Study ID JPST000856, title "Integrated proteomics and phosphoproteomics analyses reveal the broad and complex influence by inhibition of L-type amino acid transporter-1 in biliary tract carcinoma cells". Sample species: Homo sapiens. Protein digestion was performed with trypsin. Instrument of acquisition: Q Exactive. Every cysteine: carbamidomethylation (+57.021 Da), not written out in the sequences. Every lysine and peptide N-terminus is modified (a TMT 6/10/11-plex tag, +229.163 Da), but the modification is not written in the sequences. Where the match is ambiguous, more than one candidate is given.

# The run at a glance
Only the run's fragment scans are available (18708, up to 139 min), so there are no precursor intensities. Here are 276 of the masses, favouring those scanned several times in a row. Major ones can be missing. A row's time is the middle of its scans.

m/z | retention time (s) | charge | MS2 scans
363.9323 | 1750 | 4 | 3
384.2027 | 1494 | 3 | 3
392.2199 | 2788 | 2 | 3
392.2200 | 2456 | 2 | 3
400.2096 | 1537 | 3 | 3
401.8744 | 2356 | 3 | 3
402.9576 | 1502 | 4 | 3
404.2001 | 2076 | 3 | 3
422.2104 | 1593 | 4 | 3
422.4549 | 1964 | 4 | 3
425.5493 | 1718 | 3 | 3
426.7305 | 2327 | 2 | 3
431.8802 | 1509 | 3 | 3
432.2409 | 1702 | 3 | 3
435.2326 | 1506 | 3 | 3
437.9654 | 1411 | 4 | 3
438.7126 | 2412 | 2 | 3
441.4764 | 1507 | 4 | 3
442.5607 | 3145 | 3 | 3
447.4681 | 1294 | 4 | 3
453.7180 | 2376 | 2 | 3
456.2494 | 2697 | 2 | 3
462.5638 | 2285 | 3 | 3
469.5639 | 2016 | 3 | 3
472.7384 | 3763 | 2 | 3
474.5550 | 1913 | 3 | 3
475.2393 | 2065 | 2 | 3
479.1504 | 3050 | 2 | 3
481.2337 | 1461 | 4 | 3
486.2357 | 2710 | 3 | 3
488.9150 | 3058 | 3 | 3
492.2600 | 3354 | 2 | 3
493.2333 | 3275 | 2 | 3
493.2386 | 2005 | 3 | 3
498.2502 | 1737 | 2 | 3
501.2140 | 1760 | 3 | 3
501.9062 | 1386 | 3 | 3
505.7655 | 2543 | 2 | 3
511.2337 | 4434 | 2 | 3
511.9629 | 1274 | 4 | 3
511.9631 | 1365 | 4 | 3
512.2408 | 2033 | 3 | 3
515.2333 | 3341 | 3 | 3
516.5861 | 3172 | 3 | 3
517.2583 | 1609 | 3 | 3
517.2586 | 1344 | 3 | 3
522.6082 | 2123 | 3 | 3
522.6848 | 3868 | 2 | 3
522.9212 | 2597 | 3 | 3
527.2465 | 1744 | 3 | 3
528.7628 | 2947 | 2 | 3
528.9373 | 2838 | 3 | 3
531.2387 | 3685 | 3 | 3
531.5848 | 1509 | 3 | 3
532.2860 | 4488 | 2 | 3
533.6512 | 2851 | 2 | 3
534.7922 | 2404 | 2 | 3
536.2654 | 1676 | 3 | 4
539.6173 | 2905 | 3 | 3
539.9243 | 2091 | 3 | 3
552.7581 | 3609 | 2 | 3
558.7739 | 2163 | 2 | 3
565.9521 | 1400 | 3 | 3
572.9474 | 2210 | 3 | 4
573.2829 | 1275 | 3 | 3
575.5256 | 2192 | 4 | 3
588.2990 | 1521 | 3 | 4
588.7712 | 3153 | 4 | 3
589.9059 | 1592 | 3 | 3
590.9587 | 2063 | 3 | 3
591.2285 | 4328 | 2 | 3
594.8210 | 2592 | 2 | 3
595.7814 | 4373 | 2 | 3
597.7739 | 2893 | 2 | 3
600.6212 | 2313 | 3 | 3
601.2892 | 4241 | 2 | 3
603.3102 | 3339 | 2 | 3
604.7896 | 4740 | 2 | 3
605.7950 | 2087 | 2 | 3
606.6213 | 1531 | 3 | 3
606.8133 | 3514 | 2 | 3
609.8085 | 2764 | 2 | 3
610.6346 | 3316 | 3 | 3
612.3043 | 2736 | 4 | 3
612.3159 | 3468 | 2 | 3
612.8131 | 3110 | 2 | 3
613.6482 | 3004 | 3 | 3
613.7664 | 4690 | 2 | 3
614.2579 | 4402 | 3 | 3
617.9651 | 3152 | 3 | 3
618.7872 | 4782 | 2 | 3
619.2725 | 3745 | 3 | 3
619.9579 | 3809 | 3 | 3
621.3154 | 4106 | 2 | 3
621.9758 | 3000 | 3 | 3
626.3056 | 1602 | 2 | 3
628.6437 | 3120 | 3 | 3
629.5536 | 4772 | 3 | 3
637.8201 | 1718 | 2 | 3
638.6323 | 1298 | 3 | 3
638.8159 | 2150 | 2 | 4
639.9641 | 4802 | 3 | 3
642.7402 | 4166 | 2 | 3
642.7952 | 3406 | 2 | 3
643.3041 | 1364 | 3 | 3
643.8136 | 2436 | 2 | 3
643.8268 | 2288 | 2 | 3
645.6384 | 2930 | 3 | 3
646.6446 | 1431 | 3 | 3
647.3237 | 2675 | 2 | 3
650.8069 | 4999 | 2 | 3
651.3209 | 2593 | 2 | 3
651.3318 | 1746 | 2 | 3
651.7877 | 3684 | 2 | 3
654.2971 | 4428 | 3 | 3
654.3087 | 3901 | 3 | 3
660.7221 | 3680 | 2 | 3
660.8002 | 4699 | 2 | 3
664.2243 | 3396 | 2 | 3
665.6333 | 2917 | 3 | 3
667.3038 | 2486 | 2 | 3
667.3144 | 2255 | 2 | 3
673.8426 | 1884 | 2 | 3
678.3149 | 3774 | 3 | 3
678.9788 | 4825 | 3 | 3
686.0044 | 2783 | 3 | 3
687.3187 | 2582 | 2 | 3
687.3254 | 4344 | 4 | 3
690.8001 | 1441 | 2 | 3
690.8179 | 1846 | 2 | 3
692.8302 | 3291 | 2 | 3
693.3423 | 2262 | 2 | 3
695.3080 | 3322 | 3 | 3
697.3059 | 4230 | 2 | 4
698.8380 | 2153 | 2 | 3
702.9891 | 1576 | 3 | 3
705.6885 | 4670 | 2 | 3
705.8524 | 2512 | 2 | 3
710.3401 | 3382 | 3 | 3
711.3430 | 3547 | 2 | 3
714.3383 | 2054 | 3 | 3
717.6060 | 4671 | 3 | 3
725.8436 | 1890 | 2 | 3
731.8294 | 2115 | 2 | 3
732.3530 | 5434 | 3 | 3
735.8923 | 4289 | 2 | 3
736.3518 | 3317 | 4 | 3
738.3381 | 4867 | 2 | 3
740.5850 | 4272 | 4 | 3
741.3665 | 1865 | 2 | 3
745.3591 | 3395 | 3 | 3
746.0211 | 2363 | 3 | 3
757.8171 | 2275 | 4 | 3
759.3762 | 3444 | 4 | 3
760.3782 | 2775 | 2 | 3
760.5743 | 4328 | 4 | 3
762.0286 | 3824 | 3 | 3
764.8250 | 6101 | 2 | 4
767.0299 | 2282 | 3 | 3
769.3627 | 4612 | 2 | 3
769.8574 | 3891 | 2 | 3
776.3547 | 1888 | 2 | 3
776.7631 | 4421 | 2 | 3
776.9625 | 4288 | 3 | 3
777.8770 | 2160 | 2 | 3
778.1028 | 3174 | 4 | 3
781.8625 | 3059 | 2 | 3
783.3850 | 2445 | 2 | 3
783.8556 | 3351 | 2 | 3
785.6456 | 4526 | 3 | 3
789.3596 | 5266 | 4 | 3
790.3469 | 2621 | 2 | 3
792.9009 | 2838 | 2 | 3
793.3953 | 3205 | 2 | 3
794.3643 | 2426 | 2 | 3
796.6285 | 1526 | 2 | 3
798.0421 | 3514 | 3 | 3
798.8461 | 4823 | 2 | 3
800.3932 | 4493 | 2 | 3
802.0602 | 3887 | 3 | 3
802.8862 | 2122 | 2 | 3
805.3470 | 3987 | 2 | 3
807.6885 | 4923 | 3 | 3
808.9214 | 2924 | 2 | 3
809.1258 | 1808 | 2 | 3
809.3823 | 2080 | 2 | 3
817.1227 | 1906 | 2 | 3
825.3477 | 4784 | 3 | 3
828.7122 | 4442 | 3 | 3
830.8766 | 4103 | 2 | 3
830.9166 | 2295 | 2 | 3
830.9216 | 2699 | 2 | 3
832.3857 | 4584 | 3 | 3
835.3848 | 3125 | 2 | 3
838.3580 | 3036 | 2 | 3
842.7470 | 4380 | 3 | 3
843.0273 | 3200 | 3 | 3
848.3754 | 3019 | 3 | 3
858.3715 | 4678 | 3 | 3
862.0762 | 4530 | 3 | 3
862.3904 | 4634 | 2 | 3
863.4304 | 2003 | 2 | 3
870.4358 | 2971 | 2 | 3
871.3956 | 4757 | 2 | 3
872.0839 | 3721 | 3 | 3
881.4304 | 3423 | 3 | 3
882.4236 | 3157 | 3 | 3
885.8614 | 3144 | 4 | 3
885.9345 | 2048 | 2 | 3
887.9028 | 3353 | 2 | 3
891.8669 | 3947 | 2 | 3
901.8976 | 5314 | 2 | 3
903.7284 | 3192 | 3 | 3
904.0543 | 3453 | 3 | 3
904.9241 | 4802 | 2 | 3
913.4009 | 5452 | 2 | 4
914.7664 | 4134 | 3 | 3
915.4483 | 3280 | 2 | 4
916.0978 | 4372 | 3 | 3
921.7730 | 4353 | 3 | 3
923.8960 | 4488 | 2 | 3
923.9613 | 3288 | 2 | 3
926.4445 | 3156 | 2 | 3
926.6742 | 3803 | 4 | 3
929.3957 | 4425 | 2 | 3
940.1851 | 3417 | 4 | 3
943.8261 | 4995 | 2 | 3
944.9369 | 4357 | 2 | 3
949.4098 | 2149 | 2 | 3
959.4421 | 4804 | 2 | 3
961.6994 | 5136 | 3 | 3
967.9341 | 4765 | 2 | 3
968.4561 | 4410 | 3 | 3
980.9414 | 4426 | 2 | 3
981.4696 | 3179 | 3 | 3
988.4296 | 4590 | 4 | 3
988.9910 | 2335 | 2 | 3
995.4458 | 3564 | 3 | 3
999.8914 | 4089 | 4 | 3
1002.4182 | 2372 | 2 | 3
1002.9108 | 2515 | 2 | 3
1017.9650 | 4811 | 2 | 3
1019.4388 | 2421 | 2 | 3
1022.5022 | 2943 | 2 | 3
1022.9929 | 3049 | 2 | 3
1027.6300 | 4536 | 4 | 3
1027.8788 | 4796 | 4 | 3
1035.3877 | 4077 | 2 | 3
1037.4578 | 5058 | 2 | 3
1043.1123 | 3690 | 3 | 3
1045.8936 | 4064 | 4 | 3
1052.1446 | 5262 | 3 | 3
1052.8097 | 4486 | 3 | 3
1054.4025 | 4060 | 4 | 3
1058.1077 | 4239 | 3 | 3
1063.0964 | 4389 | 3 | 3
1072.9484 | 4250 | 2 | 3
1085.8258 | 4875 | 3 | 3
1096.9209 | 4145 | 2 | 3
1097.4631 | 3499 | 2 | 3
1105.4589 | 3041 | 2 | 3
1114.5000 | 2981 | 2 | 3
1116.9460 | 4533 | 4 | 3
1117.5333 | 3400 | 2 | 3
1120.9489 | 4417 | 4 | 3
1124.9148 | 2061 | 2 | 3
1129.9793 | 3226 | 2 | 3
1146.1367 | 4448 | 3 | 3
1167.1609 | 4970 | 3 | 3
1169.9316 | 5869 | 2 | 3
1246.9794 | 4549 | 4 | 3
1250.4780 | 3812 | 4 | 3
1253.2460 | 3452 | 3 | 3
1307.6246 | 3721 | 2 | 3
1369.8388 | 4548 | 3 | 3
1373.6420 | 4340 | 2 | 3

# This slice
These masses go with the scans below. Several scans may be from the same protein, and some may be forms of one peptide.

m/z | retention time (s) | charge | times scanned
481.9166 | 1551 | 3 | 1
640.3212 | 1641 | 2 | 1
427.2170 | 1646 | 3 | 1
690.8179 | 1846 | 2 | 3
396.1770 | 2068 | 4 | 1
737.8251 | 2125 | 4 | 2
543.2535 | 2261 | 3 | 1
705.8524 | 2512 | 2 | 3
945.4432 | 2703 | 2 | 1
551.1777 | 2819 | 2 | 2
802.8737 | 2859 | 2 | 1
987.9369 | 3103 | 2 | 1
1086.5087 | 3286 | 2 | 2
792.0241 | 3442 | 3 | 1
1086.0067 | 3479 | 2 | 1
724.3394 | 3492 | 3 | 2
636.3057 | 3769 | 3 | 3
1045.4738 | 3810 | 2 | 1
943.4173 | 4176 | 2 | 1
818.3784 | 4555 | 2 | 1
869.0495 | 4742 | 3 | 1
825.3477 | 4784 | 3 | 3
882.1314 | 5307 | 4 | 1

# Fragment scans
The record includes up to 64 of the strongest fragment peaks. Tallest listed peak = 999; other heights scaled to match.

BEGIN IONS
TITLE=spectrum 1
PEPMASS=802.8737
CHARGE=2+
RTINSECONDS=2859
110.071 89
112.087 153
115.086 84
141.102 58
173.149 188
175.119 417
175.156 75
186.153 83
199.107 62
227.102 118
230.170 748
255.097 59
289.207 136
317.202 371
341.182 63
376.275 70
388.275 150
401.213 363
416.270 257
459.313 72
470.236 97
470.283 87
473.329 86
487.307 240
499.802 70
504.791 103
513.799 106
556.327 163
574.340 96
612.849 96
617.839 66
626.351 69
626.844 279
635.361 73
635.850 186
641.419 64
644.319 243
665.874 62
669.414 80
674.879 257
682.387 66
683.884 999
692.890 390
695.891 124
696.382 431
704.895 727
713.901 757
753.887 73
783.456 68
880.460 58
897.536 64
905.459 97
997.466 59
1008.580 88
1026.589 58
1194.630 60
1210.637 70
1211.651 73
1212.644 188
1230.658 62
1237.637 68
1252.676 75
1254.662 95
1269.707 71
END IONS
First choice: SVAS(ph)LNRS(ph)PER
Probability correct: 0.99
Matched peaks:
m/z 112.087: imm(R-NH3)
m/z 175.119: y1
m/z 230.170: cleaved tag
m/z 289.207: a1
m/z 317.202: b1
m/z 388.275: a2
m/z 401.213: y3
m/z 416.270: b2
m/z 459.313: a3
m/z 470.236: y4-H3PO4
m/z 470.283: b7-H3PO4²⁺
m/z 487.307: b3
m/z 556.327: b4-H3PO4
m/z 669.414: b5-H3PO4
m/z 753.887: precursor-H3PO4²⁺
m/z 783.456: b6-H3PO4

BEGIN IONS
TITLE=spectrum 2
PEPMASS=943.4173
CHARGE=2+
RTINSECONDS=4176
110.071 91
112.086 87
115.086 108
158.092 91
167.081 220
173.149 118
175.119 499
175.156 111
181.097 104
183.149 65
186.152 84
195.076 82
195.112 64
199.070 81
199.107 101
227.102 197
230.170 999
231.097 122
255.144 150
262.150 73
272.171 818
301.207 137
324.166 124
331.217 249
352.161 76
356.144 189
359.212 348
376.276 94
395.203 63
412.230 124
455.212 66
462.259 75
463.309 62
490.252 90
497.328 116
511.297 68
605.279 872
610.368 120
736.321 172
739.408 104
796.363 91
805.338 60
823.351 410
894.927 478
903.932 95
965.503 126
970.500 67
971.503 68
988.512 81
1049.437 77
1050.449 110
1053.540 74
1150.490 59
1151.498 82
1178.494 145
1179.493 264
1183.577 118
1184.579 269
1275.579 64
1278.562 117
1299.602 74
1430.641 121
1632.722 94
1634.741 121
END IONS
First choice: EMDMSPEEVVAS(ph)PR
Probability correct: 0.99
Matched peaks:
m/z 112.086: imm(R-NH3)
m/z 158.092: y1-NH3
m/z 175.119: y1
m/z 199.107: internal PE-CO
m/z 227.102: internal PE
m/z 230.170: cleaved tag
m/z 255.144: y2-NH3
m/z 272.171: y2
m/z 331.217: a1
m/z 356.144: internal PEE
m/z 359.212: b1
m/z 412.230: y4-H3PO4
m/z 455.212: internal PEEV
m/z 462.259: a2
m/z 490.252: b2
m/z 511.297: y5-H3PO4
m/z 605.279: b3
m/z 610.368: y6-H3PO4
m/z 736.321: b4
m/z 739.408: y7-H3PO4
m/z 805.338: b5-H2O
m/z 823.351: b5
m/z 965.503: y9-H3PO4
m/z 1049.437: b7
m/z 1150.490: a8
m/z 1151.498: a8+i
m/z 1178.494: b8
m/z 1183.577: y11-H3PO4

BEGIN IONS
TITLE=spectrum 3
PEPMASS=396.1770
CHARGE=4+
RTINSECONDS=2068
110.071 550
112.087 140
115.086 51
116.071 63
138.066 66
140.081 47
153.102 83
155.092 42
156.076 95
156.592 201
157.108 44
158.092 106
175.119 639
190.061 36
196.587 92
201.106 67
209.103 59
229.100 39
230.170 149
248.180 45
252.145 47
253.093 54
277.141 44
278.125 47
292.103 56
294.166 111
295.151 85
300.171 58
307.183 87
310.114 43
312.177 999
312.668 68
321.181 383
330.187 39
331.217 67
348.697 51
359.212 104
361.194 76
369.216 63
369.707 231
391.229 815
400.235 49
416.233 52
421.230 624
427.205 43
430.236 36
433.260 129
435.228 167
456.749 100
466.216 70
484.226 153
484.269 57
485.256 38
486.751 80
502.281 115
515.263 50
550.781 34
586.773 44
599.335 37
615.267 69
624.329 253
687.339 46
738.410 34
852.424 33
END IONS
First choice: EGS(ph)RPMMGDHR
Probability correct: 0.99
Matched peaks:
m/z 110.071: imm(H)
m/z 112.087: imm(R-NH3)
m/z 156.592: y2²⁺
m/z 157.108: y1-H2O
m/z 158.092: y1-NH3
m/z 175.119: y1
m/z 201.106: internal PM-CO
m/z 229.100: internal PM
m/z 230.170: cleaved tag
m/z 253.093: internal DH
m/z 294.166: y2-H2O
m/z 295.151: y2-NH3
m/z 310.114: internal GDH
m/z 312.177: y2
m/z 321.181: b4-H3PO4²⁺
m/z 331.217: a1
m/z 359.212: b1
m/z 369.707: b5-H3PO4²⁺
m/z 416.233: b2
m/z 427.205: y3
m/z 435.228: b6-H3PO4²⁺
m/z 466.216: y4-H2O
m/z 484.226: y4
m/z 485.256: b3-H3PO4
m/z 586.773: b9-H3PO4²⁺
m/z 615.267: y5
m/z 738.410: b5-H3PO4

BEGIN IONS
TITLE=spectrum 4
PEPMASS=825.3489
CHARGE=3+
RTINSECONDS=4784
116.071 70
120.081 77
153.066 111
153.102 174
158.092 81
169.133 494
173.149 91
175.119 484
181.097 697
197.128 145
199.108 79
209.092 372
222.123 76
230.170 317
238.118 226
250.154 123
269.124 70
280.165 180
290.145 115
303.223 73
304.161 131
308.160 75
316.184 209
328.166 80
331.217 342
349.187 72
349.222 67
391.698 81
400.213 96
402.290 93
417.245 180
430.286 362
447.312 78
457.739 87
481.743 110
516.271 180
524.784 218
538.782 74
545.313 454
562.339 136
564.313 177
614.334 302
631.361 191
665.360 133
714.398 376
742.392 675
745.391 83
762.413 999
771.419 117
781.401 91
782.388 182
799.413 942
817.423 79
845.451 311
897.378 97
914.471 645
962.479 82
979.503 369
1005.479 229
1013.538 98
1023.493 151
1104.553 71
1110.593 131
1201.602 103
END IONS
First choice: TVDS(ph)QGPT(ph)PVCT(ph)PTFLER
Probability correct: 0.95
Matched peaks:
m/z 120.081: imm(F)
m/z 158.092: y1-NH3
m/z 169.133: internal PV-CO
m/z 175.119: y1
m/z 181.097: internal PT-H2O
m/z 197.128: internal PV
m/z 199.108: internal PT
m/z 230.170: cleaved tag
m/z 303.223: a1
m/z 304.161: y2
m/z 331.217: b1
m/z 402.290: a2
m/z 417.245: y3
m/z 430.286: b2
m/z 545.313: b3
m/z 564.313: y4
m/z 614.334: b4-H3PO4
m/z 665.360: y5
m/z 742.392: b5-H3PO4
m/z 745.391: y6-NH3
m/z 762.413: y6
m/z 799.413: b6-H3PO4
m/z 845.451: y7-H3PO4
m/z 1005.479: y8-H3PO4
m/z 1104.553: y9-H3PO4
m/z 1201.602: y10-H3PO4

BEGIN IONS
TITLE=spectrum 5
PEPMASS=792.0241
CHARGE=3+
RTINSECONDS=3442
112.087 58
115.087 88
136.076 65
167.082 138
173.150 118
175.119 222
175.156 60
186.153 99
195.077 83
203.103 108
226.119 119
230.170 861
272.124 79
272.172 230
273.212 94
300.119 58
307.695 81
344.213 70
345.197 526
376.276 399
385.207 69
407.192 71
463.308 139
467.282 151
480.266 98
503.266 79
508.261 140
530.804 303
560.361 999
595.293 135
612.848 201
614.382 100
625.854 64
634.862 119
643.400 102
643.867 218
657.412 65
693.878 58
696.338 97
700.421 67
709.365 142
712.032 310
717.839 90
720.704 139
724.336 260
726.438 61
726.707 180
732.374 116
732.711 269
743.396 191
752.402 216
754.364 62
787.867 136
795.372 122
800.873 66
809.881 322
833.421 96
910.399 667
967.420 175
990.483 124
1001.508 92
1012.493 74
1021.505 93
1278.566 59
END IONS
First choice: DYSEADGLS(ph)ERTT(ph)PSK
Probability correct: 0.70
Alternatives: DYSEADGLSERT(ph)T(ph)PSK [0.20]; DYSEADGLS(ph)ERT(ph)TPSK [0.05]
The doubt is over which residue is modified.
Matched peaks (best match):
m/z 112.087: imm(R-NH3)
m/z 136.076: imm(Y)
m/z 230.170: cleaved tag
m/z 272.172: y3-NH3²⁺
m/z 345.197: b1
m/z 376.276: y1
m/z 463.308: y2
m/z 480.266: a2
m/z 508.261: b2
m/z 560.361: y3
m/z 595.293: b3
m/z 643.400: y4-H3PO4
m/z 696.338: a4
m/z 717.839: b11-H3PO4²⁺
m/z 724.336: b4
m/z 795.372: b5
m/z 910.399: b6
m/z 967.420: b7
m/z 1278.566: b10-H3PO4

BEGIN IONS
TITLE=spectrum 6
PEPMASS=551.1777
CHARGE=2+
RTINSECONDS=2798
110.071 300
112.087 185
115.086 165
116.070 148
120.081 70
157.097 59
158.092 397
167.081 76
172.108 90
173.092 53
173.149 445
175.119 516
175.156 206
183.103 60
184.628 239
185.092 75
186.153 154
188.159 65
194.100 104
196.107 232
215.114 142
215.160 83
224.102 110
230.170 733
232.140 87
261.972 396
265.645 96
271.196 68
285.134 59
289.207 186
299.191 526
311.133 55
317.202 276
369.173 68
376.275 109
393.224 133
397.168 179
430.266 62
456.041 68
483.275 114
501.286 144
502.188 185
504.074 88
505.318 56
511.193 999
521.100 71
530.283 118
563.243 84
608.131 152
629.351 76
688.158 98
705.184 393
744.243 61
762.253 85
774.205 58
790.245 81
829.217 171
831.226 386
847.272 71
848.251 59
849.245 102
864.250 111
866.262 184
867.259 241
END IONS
First choice: unidentified

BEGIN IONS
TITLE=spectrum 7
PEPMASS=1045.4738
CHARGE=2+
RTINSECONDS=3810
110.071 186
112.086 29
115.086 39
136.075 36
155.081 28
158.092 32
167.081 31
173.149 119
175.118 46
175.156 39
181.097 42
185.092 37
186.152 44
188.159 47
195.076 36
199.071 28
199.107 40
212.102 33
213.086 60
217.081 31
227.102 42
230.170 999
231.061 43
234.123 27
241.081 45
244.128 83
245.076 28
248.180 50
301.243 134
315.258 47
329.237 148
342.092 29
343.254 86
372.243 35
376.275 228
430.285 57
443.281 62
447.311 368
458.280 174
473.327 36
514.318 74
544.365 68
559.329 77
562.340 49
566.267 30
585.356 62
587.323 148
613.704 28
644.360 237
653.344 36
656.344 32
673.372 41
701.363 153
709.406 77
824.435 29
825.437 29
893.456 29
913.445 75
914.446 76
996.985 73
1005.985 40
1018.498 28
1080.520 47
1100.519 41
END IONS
First choice: VEENPDADS(ph)DFDAK
Probability correct: 0.99
Matched peaks:
m/z 230.170: cleaved tag
m/z 301.243: a1
m/z 329.237: b1
m/z 376.275: y1
m/z 430.285: a2
m/z 447.311: y2
m/z 458.280: b2
m/z 559.329: a3
m/z 562.340: y3
m/z 587.323: b3
m/z 673.372: a4
m/z 701.363: b4
m/z 709.406: y4
m/z 824.435: y5
m/z 825.437: y5+i
m/z 893.456: y6-H3PO4
m/z 913.445: b6
m/z 914.446: b6+i

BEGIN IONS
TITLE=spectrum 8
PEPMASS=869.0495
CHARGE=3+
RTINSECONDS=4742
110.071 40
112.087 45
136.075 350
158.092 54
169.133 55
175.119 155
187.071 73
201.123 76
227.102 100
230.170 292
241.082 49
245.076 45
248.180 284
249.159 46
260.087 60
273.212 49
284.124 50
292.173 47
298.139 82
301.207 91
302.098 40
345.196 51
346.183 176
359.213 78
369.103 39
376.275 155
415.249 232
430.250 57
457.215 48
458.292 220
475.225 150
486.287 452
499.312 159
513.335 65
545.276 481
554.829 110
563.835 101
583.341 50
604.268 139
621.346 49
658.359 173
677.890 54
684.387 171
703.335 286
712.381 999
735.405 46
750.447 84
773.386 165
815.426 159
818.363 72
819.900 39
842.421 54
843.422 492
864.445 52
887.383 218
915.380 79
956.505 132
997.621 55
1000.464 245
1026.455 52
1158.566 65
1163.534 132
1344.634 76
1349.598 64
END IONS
First choice: ANAPEMLSDGEYIS(ph)DVEEGNR
Probability correct: 0.99
Matched peaks:
m/z 112.087: imm(R-NH3)
m/z 136.075: imm(Y)
m/z 158.092: y1-NH3
m/z 175.119: y1
m/z 187.071: internal GE
m/z 201.123: internal LS
m/z 227.102: internal PE
m/z 230.170: cleaved tag
m/z 260.087: internal SDG
m/z 273.212: a1
m/z 298.139: internal APE
m/z 301.207: b1
m/z 302.098: internal DGE
m/z 346.183: y3
m/z 415.249: b2
m/z 457.215: y4-H2O
m/z 458.292: a3
m/z 475.225: y4
m/z 486.287: b3
m/z 583.341: b4
m/z 604.268: y5
m/z 684.387: a5
m/z 703.335: y6
m/z 712.381: b5
m/z 815.426: a6
m/z 818.363: y7
m/z 843.422: b6
m/z 887.383: y8-H3PO4
m/z 956.505: b7
m/z 1000.464: y9-H3PO4
m/z 1158.566: b9
m/z 1163.534: y10-H3PO4
m/z 1344.634: b11
m/z 1349.598: y12-H3PO4

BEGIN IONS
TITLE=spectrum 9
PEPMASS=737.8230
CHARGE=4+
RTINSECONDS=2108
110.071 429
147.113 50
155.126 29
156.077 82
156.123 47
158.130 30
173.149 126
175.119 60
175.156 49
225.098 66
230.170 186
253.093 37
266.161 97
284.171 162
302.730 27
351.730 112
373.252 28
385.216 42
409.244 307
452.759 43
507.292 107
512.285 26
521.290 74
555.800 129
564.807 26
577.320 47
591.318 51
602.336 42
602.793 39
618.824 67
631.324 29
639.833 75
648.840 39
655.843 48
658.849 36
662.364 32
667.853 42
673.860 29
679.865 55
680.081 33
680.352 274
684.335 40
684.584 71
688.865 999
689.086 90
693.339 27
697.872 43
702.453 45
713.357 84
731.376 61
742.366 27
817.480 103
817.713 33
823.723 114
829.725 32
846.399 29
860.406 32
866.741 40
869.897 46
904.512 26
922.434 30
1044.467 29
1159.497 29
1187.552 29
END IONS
First choice: no peptide assigned

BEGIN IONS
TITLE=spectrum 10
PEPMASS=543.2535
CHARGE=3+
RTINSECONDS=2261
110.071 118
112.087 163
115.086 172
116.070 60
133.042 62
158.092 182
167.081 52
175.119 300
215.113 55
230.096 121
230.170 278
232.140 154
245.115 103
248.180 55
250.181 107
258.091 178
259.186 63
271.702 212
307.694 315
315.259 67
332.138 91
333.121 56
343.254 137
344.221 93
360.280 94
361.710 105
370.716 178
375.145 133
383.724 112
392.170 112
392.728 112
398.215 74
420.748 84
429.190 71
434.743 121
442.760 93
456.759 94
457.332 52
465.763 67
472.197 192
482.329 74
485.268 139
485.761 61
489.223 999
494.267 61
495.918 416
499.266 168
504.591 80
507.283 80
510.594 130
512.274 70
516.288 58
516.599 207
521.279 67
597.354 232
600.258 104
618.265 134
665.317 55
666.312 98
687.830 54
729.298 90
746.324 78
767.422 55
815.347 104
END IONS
First choice: IRDTS(ph)QEPCGR
Probability correct: 0.90
Alternatives: IRDT(ph)SQEPCGR [0.05]
The doubt is over which residue is modified.
Matched peaks (best match):
m/z 112.087: imm(R-NH3)
m/z 133.042: imm(C(cam))
m/z 158.092: y1-NH3
m/z 175.119: y1
m/z 215.113: y2-NH3
m/z 230.096: internal PC-CO
m/z 230.170: cleaved tag
m/z 232.140: y2
m/z 245.115: y4²⁺
m/z 250.181: b2²⁺
m/z 258.091: internal PC
m/z 307.694: b3²⁺
m/z 315.259: a1
m/z 343.254: b1
m/z 375.145: y3-NH3
m/z 392.170: y3
m/z 392.728: b5-H3PO4²⁺
m/z 456.759: b6-H3PO4²⁺
m/z 472.197: y4-NH3
m/z 482.329: b2-NH3
m/z 489.223: y4
m/z 510.594: precursor-H3PO4³⁺
m/z 521.279: b7-H3PO4²⁺
m/z 597.354: b3-NH3
m/z 600.258: y5-H2O
m/z 618.265: y5
m/z 729.298: y6-NH3
m/z 746.324: y6
m/z 815.347: y7-H3PO4

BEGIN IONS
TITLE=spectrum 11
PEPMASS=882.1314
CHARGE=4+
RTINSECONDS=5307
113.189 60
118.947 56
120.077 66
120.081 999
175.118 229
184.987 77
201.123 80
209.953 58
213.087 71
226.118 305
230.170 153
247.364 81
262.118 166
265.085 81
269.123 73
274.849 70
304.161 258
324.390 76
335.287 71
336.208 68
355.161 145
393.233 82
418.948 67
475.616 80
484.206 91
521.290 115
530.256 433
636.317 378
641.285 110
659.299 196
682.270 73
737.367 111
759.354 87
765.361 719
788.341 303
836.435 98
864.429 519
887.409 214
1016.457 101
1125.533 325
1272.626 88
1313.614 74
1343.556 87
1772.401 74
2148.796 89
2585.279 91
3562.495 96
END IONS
First choice: YQDEVFGGFVTEPQEES(ph)EEEVEEPEER
Probability correct: 0.90
Alternatives: YQDEVFGGFVT(ph)EPQEESEEEVEEPEER [0.10]
The doubt is over which residue is modified.
Matched peaks (best match):
m/z 120.081: imm(F)
m/z 175.118: y1
m/z 201.123: internal VT
m/z 226.118: internal PQ
m/z 230.170: cleaved tag
m/z 262.118: internal FGG
m/z 304.161: y2
m/z 355.161: internal EPQ
m/z 393.233: b1
m/z 484.206: internal EPQE
m/z 521.290: b2
m/z 530.256: y4
m/z 636.317: b3
m/z 641.285: y5-H2O
m/z 659.299: y5
m/z 737.367: a4
m/z 765.361: b4
m/z 788.341: y6
m/z 836.435: a5
m/z 864.429: b5
m/z 887.409: y7
m/z 1016.457: y8
m/z 1125.533: b8
m/z 1343.556: y11-H3PO4

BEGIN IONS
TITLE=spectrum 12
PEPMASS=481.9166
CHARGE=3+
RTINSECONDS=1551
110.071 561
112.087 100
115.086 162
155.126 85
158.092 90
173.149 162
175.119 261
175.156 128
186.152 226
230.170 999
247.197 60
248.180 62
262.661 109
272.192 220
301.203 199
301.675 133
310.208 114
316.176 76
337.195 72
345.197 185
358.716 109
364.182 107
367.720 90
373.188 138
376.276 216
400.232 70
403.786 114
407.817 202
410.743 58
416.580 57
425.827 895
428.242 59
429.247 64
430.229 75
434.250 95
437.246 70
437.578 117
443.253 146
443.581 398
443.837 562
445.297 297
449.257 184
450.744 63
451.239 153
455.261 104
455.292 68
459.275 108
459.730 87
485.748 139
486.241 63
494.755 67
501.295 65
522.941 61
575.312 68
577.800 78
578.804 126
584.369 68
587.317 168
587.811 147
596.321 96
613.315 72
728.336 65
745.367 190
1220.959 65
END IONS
First choice: DREDRS(ph)K
Probability correct: 0.99
Matched peaks:
m/z 112.087: imm(R-NH3)
m/z 230.170: cleaved tag
m/z 301.203: y3-H3PO4²⁺
m/z 345.197: b1
m/z 358.716: y4-H3PO4²⁺
m/z 364.182: b4-H2O²⁺
m/z 373.188: b4²⁺
m/z 376.276: y1
m/z 445.297: y2-H3PO4
m/z 449.257: precursor-H3PO4³⁺
m/z 451.239: b5²⁺
m/z 485.748: b6-H3PO4²⁺
m/z 501.295: b2
m/z 613.315: b3-NH3
m/z 728.336: b4-NH3
m/z 745.367: b4

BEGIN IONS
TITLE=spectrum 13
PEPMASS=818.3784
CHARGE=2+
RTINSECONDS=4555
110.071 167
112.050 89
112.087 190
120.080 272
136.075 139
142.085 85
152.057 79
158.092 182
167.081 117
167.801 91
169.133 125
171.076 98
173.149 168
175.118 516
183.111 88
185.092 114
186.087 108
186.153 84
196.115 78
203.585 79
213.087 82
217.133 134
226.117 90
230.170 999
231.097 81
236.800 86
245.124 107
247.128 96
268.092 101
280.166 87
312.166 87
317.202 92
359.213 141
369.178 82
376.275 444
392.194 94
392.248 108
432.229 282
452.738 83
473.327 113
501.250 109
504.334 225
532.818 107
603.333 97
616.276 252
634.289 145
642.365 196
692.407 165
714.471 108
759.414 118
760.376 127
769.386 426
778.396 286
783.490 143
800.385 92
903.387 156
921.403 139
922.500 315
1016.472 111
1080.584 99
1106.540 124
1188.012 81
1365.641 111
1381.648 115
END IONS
First choice: SDS(ph)DTEGLLFSR
Probability correct: 0.95
Matched peaks:
m/z 112.087: imm(R-NH3)
m/z 120.080: imm(F)
m/z 158.092: y1-NH3
m/z 175.118: y1
m/z 230.170: cleaved tag
m/z 245.124: y2-NH3
m/z 317.202: b1
m/z 392.194: y3-NH3
m/z 432.229: b2
m/z 501.250: b3-H3PO4
m/z 616.276: b4-H3PO4
m/z 692.407: y6
m/z 769.386: precursor-H3PO4²⁺
m/z 903.387: b7-H3PO4
m/z 922.500: y8
m/z 1016.472: b8-H3PO4
m/z 1106.540: y10-H3PO4

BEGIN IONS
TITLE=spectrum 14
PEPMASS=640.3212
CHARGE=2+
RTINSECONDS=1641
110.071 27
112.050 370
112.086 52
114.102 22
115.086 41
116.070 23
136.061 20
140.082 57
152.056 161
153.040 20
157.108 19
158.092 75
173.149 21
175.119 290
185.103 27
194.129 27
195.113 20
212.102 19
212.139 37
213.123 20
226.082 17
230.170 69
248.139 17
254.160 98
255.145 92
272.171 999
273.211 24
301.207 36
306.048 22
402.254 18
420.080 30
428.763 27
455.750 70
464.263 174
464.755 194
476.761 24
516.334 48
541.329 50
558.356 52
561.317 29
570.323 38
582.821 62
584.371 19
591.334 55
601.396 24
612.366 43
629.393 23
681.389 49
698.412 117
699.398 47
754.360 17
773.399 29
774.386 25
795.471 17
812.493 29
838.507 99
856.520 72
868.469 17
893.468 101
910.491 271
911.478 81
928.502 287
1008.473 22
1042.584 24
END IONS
First choice: ATRAS(ph)PDPR
Probability correct: 0.99
Matched peaks:
m/z 112.086: imm(R-NH3)
m/z 157.108: y1-H2O
m/z 158.092: y1-NH3
m/z 175.119: y1
m/z 230.170: cleaved tag
m/z 254.160: y2-H2O
m/z 255.145: y2-NH3
m/z 272.171: y2
m/z 273.211: a1
m/z 301.207: b1
m/z 402.254: b2
m/z 455.750: b7-H3PO4²⁺
m/z 541.329: b3-NH3
m/z 558.356: b3
m/z 591.334: precursor-H3PO4²⁺
m/z 601.396: a4
m/z 612.366: b4-NH3
m/z 629.393: b4
m/z 698.412: b5-H3PO4
m/z 795.471: b6-H3PO4
m/z 910.491: b7-H3PO4
m/z 1008.473: b7

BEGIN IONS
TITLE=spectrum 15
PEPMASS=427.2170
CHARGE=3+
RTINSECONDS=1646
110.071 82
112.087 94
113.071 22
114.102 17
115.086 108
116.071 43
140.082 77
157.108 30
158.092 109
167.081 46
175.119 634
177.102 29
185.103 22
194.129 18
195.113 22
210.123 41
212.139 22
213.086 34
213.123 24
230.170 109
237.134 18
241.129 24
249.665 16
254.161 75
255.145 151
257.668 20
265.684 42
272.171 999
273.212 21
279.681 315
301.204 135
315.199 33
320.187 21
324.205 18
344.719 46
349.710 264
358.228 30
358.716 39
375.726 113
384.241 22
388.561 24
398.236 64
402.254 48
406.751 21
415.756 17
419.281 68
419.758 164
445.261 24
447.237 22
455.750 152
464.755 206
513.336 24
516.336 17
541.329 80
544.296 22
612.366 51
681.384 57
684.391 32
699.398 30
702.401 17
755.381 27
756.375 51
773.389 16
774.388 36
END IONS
The same neutral mass as scan 14, in a different charge state and at about the same time. The peaks in common include that scan's b1, b2, y1 and y2.
First choice: ATRAS(ph)PDPR
Probability correct: 0.99
Matched peaks:
m/z 112.087: imm(R-NH3)
m/z 157.108: y1-H2O
m/z 158.092: y1-NH3
m/z 175.119: y1
m/z 213.086: internal PD
m/z 230.170: cleaved tag
m/z 254.161: y2-H2O
m/z 255.145: y2-NH3
m/z 272.171: y2
m/z 273.212: a1
m/z 279.681: b3²⁺
m/z 301.204: b1
m/z 315.199: b4²⁺
m/z 349.710: b5-H3PO4²⁺
m/z 384.241: b2-H2O
m/z 398.236: b6-H3PO4²⁺
m/z 402.254: b2
m/z 455.750: b7-H3PO4²⁺
m/z 541.329: b3-NH3
m/z 612.366: b4-NH3

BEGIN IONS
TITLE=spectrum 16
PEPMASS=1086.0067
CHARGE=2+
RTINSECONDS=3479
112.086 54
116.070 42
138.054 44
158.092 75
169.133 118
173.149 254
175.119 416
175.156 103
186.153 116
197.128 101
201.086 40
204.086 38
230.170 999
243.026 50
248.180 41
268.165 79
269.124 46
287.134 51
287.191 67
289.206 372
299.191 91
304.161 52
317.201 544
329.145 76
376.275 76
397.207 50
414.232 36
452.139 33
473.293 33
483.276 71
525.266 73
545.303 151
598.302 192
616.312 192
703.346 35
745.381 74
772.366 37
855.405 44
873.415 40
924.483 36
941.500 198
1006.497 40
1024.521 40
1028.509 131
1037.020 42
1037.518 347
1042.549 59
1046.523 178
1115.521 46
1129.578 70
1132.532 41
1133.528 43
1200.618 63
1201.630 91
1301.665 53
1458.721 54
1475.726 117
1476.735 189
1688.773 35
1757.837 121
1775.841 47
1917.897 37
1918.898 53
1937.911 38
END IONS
First choice: SPSDSS(ph)TASTPVAEQIER
Probability correct: 0.80
Alternatives: SPS(ph)DSSTASTPVAEQIER [0.10]; SPSDS(ph)STASTPVAEQIER [0.05]
The doubt is over which residue is modified.
Matched peaks (best match):
m/z 112.086: imm(R-NH3)
m/z 158.092: y1-NH3
m/z 169.133: internal PV-CO
m/z 175.119: y1
m/z 197.128: internal PV
m/z 201.086: internal AE
m/z 230.170: cleaved tag
m/z 268.165: internal PVA
m/z 287.134: y2-NH3
m/z 289.206: a1
m/z 304.161: y2
m/z 317.201: b1
m/z 329.145: internal AEQ
m/z 397.207: internal PVAE
m/z 473.293: a3
m/z 483.276: b3-H2O
m/z 525.266: internal PVAEQ
m/z 545.303: y4
m/z 598.302: b4-H2O
m/z 616.312: b4
m/z 703.346: b5
m/z 745.381: y6
m/z 772.366: b6-H3PO4
m/z 873.415: b7-H3PO4
m/z 924.483: y8-NH3
m/z 941.500: y8
m/z 1037.020: precursor-H3PO4²⁺
m/z 1042.549: y9
m/z 1129.578: y10
m/z 1132.532: b10-H3PO4
m/z 1133.528: b10-H3PO4+i
m/z 1200.618: y11
m/z 1201.630: y11+i
m/z 1301.665: y12

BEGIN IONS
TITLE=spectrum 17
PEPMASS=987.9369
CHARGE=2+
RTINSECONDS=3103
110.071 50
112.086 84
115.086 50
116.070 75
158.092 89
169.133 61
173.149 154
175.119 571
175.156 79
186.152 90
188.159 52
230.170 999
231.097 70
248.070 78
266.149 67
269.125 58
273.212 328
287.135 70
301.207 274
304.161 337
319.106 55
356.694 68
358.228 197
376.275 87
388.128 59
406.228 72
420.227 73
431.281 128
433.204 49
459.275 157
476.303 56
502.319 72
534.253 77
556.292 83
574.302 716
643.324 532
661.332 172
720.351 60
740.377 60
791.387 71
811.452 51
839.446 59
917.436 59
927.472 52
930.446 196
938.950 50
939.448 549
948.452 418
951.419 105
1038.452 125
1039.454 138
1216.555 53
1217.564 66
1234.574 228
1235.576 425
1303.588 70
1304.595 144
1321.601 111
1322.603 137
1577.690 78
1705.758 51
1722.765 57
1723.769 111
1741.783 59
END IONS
First choice: AGTDS(ph)PVSCASVTEER
Probability correct: 0.99
Matched peaks:
m/z 112.086: imm(R-NH3)
m/z 158.092: y1-NH3
m/z 175.119: y1
m/z 230.170: cleaved tag
m/z 231.097: internal TE
m/z 248.070: internal SC
m/z 273.212: a1
m/z 287.135: y2-NH3
m/z 301.207: b1
m/z 304.161: y2
m/z 319.106: internal SCA
m/z 358.228: b2
m/z 431.281: a3
m/z 433.204: y3
m/z 459.275: b3
m/z 534.253: y4
m/z 556.292: b4-H2O
m/z 574.302: b4
m/z 643.324: b5-H3PO4
m/z 720.351: y6
m/z 740.377: b6-H3PO4
m/z 791.387: y7
m/z 839.446: b7-H3PO4
m/z 938.950: precursor-H3PO4²⁺
m/z 951.419: y8
m/z 1038.452: y9
m/z 1039.454: y9+i
m/z 1216.555: y11-H2O
m/z 1217.564: y11-H2O+i
m/z 1234.574: y11
m/z 1303.588: y12-H3PO4

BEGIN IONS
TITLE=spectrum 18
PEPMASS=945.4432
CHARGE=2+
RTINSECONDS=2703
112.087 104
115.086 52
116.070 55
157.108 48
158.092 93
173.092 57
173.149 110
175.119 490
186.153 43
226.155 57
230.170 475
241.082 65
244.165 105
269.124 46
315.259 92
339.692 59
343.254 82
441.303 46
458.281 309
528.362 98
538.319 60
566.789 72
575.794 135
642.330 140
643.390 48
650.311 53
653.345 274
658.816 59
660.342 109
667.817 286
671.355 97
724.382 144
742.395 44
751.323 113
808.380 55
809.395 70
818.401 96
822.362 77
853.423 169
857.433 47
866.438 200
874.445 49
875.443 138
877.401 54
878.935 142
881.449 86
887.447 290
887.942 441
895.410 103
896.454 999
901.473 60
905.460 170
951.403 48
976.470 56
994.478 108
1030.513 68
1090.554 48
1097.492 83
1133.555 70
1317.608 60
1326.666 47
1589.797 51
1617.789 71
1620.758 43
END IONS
First choice: LDS(ph)DRVSSASSTAER
Probability correct: 0.95
Alternatives: LDSDRVS(ph)SASSTAER [0.05]
The doubt is over which residue is modified.
Matched peaks (best match):
m/z 112.087: imm(R-NH3)
m/z 157.108: y1-H2O
m/z 158.092: y1-NH3
m/z 173.092: internal TA
m/z 175.119: y1
m/z 230.170: cleaved tag
m/z 315.259: a1
m/z 343.254: b1
m/z 458.281: b2
m/z 566.789: y11-H2O²⁺
m/z 575.794: y11²⁺
m/z 642.330: b4-H3PO4
m/z 650.311: y6
m/z 667.817: y13-H3PO4²⁺
m/z 808.380: y8
m/z 809.395: b14-H3PO4²⁺
m/z 877.401: y9-H2O
m/z 895.410: y9
m/z 896.454: precursor-H3PO4²⁺
m/z 976.470: y10-H2O
m/z 994.478: y10
m/z 1133.555: y11-NH3
m/z 1617.789: b14-H3PO4

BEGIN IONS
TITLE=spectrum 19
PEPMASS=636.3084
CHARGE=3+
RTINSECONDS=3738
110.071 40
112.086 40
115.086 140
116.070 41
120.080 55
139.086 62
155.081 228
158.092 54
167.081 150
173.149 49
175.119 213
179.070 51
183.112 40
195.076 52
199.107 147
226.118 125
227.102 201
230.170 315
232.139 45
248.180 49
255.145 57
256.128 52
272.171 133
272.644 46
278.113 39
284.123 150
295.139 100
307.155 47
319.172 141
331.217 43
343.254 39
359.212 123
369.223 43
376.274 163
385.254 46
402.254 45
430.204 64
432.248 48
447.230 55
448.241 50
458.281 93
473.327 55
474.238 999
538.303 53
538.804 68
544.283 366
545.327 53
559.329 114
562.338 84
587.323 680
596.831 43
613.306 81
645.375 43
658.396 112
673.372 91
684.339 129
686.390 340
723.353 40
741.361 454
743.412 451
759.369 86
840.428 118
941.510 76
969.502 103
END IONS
First choice: EDLVGPEVGAS(ph)PQSGR
Probability correct: 0.99
Matched peaks:
m/z 112.086: imm(R-NH3)
m/z 155.081: internal GP
m/z 158.092: y1-NH3
m/z 175.119: y1
m/z 199.107: internal PE-CO
m/z 226.118: internal PQ
m/z 227.102: internal PE
m/z 230.170: cleaved tag
m/z 232.139: y2
m/z 272.644: y5²⁺
m/z 284.123: internal GPE
m/z 307.155: y6-H3PO4²⁺
m/z 319.172: y3
m/z 331.217: a1
m/z 359.212: b1
m/z 430.204: y4-NH3
m/z 447.230: y4
m/z 474.238: b2
m/z 544.283: y5
m/z 559.329: a3
m/z 587.323: b3
m/z 613.306: y6-H3PO4
m/z 658.396: a4
m/z 684.339: y7-H3PO4
m/z 686.390: b4
m/z 741.361: y8-H3PO4
m/z 743.412: b5
m/z 840.428: y9-H3PO4
m/z 941.510: a7
m/z 969.502: b7

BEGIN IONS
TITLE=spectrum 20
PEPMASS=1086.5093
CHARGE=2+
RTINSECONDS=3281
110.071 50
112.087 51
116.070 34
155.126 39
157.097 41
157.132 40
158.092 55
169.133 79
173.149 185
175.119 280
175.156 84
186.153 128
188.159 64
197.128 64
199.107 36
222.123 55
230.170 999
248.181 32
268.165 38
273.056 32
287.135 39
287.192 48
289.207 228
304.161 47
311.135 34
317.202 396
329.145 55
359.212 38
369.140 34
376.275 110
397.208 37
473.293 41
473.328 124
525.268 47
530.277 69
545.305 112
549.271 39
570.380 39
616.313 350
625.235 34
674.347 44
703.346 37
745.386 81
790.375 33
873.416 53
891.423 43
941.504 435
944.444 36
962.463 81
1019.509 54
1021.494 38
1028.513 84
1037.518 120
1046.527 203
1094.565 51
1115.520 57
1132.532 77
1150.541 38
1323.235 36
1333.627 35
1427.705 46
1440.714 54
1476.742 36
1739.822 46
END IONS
First choice: SPSDSSTAST(ph)PVAEQIER with an M+1 precursor
Probability correct: 0.75
Alternatives: SPSDSSTAS(ph)TPVAEQIER with an M+1 precursor [0.20]
The doubt is over which residue is modified.
Matched peaks (best match):
m/z 112.087: imm(R-NH3)
m/z 158.092: y1-NH3
m/z 169.133: internal PV-CO
m/z 175.119: y1
m/z 197.128: internal PV
m/z 230.170: cleaved tag
m/z 268.165: internal PVA
m/z 287.135: y2-NH3
m/z 289.207: a1
m/z 304.161: y2
m/z 311.135: internal AEQ-H2O
m/z 317.202: b1
m/z 329.145: internal AEQ
m/z 397.208: internal PVAE
m/z 473.293: a3
m/z 525.268: internal PVAEQ
m/z 545.305: y4
m/z 616.313: b4
m/z 674.347: y5
m/z 703.346: b5
m/z 745.386: y6
m/z 790.375: b6
m/z 873.416: b7-H2O
m/z 891.423: b7
m/z 941.504: y8
m/z 944.444: b8-H2O
m/z 962.463: b8
m/z 1132.532: b10-H3PO4

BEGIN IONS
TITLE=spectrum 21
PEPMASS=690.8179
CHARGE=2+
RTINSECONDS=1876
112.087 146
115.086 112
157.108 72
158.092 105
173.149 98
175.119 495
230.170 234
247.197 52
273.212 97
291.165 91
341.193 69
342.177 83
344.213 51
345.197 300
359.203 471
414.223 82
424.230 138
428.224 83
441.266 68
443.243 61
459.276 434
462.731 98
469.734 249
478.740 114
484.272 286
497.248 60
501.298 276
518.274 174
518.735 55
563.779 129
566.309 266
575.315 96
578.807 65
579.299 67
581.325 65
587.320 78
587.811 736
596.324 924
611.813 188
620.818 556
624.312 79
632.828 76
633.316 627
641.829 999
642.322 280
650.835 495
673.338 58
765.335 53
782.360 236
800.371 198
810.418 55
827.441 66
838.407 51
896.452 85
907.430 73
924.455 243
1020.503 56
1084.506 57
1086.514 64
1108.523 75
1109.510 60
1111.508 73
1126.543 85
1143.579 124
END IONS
First choice: DRPPCS(ph)PSR
Probability correct: 0.99
Matched peaks:
m/z 112.087: imm(R-NH3)
m/z 157.108: y1-H2O
m/z 158.092: y1-NH3
m/z 175.119: y1
m/z 230.170: cleaved tag
m/z 341.193: y3-H2O
m/z 342.177: y3-NH3
m/z 345.197: b1
m/z 359.203: y3
m/z 428.224: b5²⁺
m/z 462.731: b6-H3PO4²⁺
m/z 469.734: y8-H3PO4²⁺
m/z 484.272: b2-NH3
m/z 501.298: b2
m/z 581.325: b3-NH3
m/z 641.829: precursor-H3PO4²⁺
m/z 782.360: y7-H3PO4
m/z 838.407: b5-NH3
m/z 924.455: b6-H3PO4

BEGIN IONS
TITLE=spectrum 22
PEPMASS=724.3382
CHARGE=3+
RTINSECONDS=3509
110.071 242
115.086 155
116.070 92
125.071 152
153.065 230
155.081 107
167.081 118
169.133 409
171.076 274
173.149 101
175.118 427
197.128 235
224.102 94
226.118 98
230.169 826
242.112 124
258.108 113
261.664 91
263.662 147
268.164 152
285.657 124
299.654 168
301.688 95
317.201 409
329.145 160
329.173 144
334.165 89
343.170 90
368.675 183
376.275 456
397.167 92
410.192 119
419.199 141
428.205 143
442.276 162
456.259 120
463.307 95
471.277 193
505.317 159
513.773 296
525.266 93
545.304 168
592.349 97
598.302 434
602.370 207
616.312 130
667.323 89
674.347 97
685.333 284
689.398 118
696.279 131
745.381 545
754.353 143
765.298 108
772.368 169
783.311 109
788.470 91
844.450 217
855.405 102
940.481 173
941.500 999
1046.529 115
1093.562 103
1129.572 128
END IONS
First choice: SPS(ph)DSSTASTPVAEQIER
Probability correct: 0.70
Alternatives: S(ph)PSDSSTASTPVAEQIER [0.25]
The doubt is over which residue is modified.
Matched peaks (best match):
m/z 175.118: y1
m/z 230.169: cleaved tag
m/z 268.164: internal PVA
m/z 317.201: b1
m/z 329.145: internal AEQ
m/z 525.266: internal PVAEQ
m/z 545.304: y4
m/z 598.302: b4-H3PO4
m/z 674.347: y5
m/z 685.333: b5-H3PO4
m/z 696.279: b4
m/z 745.381: y6
m/z 765.298: b5-H2O
m/z 772.368: b6-H3PO4
m/z 783.311: b5
m/z 844.450: y7
m/z 941.500: y8
m/z 1129.572: y10

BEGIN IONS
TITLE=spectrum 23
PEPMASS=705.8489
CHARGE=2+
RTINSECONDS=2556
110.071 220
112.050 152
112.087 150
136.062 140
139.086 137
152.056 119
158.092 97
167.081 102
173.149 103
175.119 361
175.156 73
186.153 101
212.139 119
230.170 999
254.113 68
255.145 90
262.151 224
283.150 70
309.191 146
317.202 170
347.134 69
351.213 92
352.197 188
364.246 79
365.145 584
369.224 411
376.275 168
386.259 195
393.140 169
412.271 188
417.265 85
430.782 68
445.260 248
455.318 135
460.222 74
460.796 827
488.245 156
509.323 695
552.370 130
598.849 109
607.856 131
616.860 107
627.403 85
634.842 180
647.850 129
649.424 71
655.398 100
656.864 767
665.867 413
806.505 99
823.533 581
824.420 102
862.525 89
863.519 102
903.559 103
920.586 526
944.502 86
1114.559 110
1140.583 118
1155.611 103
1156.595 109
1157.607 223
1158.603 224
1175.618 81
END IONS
First choice: SQPLTS(ph)PESR
Probability correct: 0.75
Alternatives: SQPLT(ph)SPESR [0.15]
The doubt is over which residue is modified.
Matched peaks (best match):
m/z 112.087: imm(R-NH3)
m/z 158.092: y1-NH3
m/z 175.119: y1
m/z 230.170: cleaved tag
m/z 262.151: y2
m/z 317.202: b1
m/z 417.265: a2
m/z 445.260: b2
m/z 488.245: y4
m/z 627.403: a4
m/z 655.398: b4

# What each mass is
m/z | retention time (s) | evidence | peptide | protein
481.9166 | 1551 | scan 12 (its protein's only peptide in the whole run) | DREDRS(ph)K | DHX15 (rests on one peptide)
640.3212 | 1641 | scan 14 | ATRAS(ph)PDPR | TNRC18
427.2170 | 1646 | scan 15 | ATRAS(ph)PDPR | TNRC18
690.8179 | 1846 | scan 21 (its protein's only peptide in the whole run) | DRPPCS(ph)PSR | PTBP3 (rests on one peptide)
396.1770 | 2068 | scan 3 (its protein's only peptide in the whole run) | EGS(ph)RPMMGDHR | SAFB2 (rests on one peptide)
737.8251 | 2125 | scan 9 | no label | -
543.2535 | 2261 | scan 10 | IRDTS(ph)QEPCGR (site uncertain) | ANK3 (or a close relative)
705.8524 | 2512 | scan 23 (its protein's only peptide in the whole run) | SQPLTS(ph)PESR (site uncertain) | UTRN (rests on one peptide)
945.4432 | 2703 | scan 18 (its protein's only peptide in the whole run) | LDS(ph)DRVSSASSTAER (site uncertain) | AFDN (rests on one peptide)
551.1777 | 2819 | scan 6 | no label | -
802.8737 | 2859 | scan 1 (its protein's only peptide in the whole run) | SVAS(ph)LNRS(ph)PER | PTPN13 (rests on one peptide)
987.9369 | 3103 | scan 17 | AGTDS(ph)PVSCASVTEER | CDCA2
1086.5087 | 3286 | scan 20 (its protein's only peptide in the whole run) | SPSDSSTAST(ph)PVAEQIER with an M+1 precursor (site uncertain) | DBN1 (rests on one peptide)
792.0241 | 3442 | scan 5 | DYSEADGLS(ph)ERTT(ph)PSK (site uncertain) | EPB41L1
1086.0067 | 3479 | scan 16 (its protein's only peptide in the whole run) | SPSDSS(ph)TASTPVAEQIER (site uncertain) | DBN1 (rests on one peptide)
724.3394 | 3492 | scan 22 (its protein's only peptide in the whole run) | SPS(ph)DSSTASTPVAEQIER (site uncertain) | DBN1 (rests on one peptide)
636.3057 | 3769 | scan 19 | EDLVGPEVGAS(ph)PQSGR | RALGPS2
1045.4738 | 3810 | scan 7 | VEENPDADS(ph)DFDAK | NSRP1
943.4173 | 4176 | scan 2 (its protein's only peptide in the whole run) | EMDMSPEEVVAS(ph)PR | TRIM32 (rests on one peptide)
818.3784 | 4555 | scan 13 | SDS(ph)DTEGLLFSR | EPB41L1
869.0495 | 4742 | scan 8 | ANAPEMLSDGEYIS(ph)DVEEGNR | ANK3
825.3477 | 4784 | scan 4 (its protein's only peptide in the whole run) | TVDS(ph)QGPT(ph)PVCT(ph)PTFLER | NIFK (rests on one peptide)
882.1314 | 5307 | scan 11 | YQDEVFGGFVTEPQEES(ph)EEEVEEPEER (site uncertain) | G3BP1

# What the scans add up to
- Scans 5 and 13: 2 peptides of Band 4.1-like protein 1 (EPB41L1, Q9H4G0). These scans cover residues 67-82 and 648-659 of its 881 residues.
- Scans 8 and 10: 2 peptides of Isoform 2 of Ankyrin-3 (ANK3, Q12955-4). These scans cover residues 837-857 and 1402-1412 of its 1868 residues. 1 of the peptides could also come from a close relative.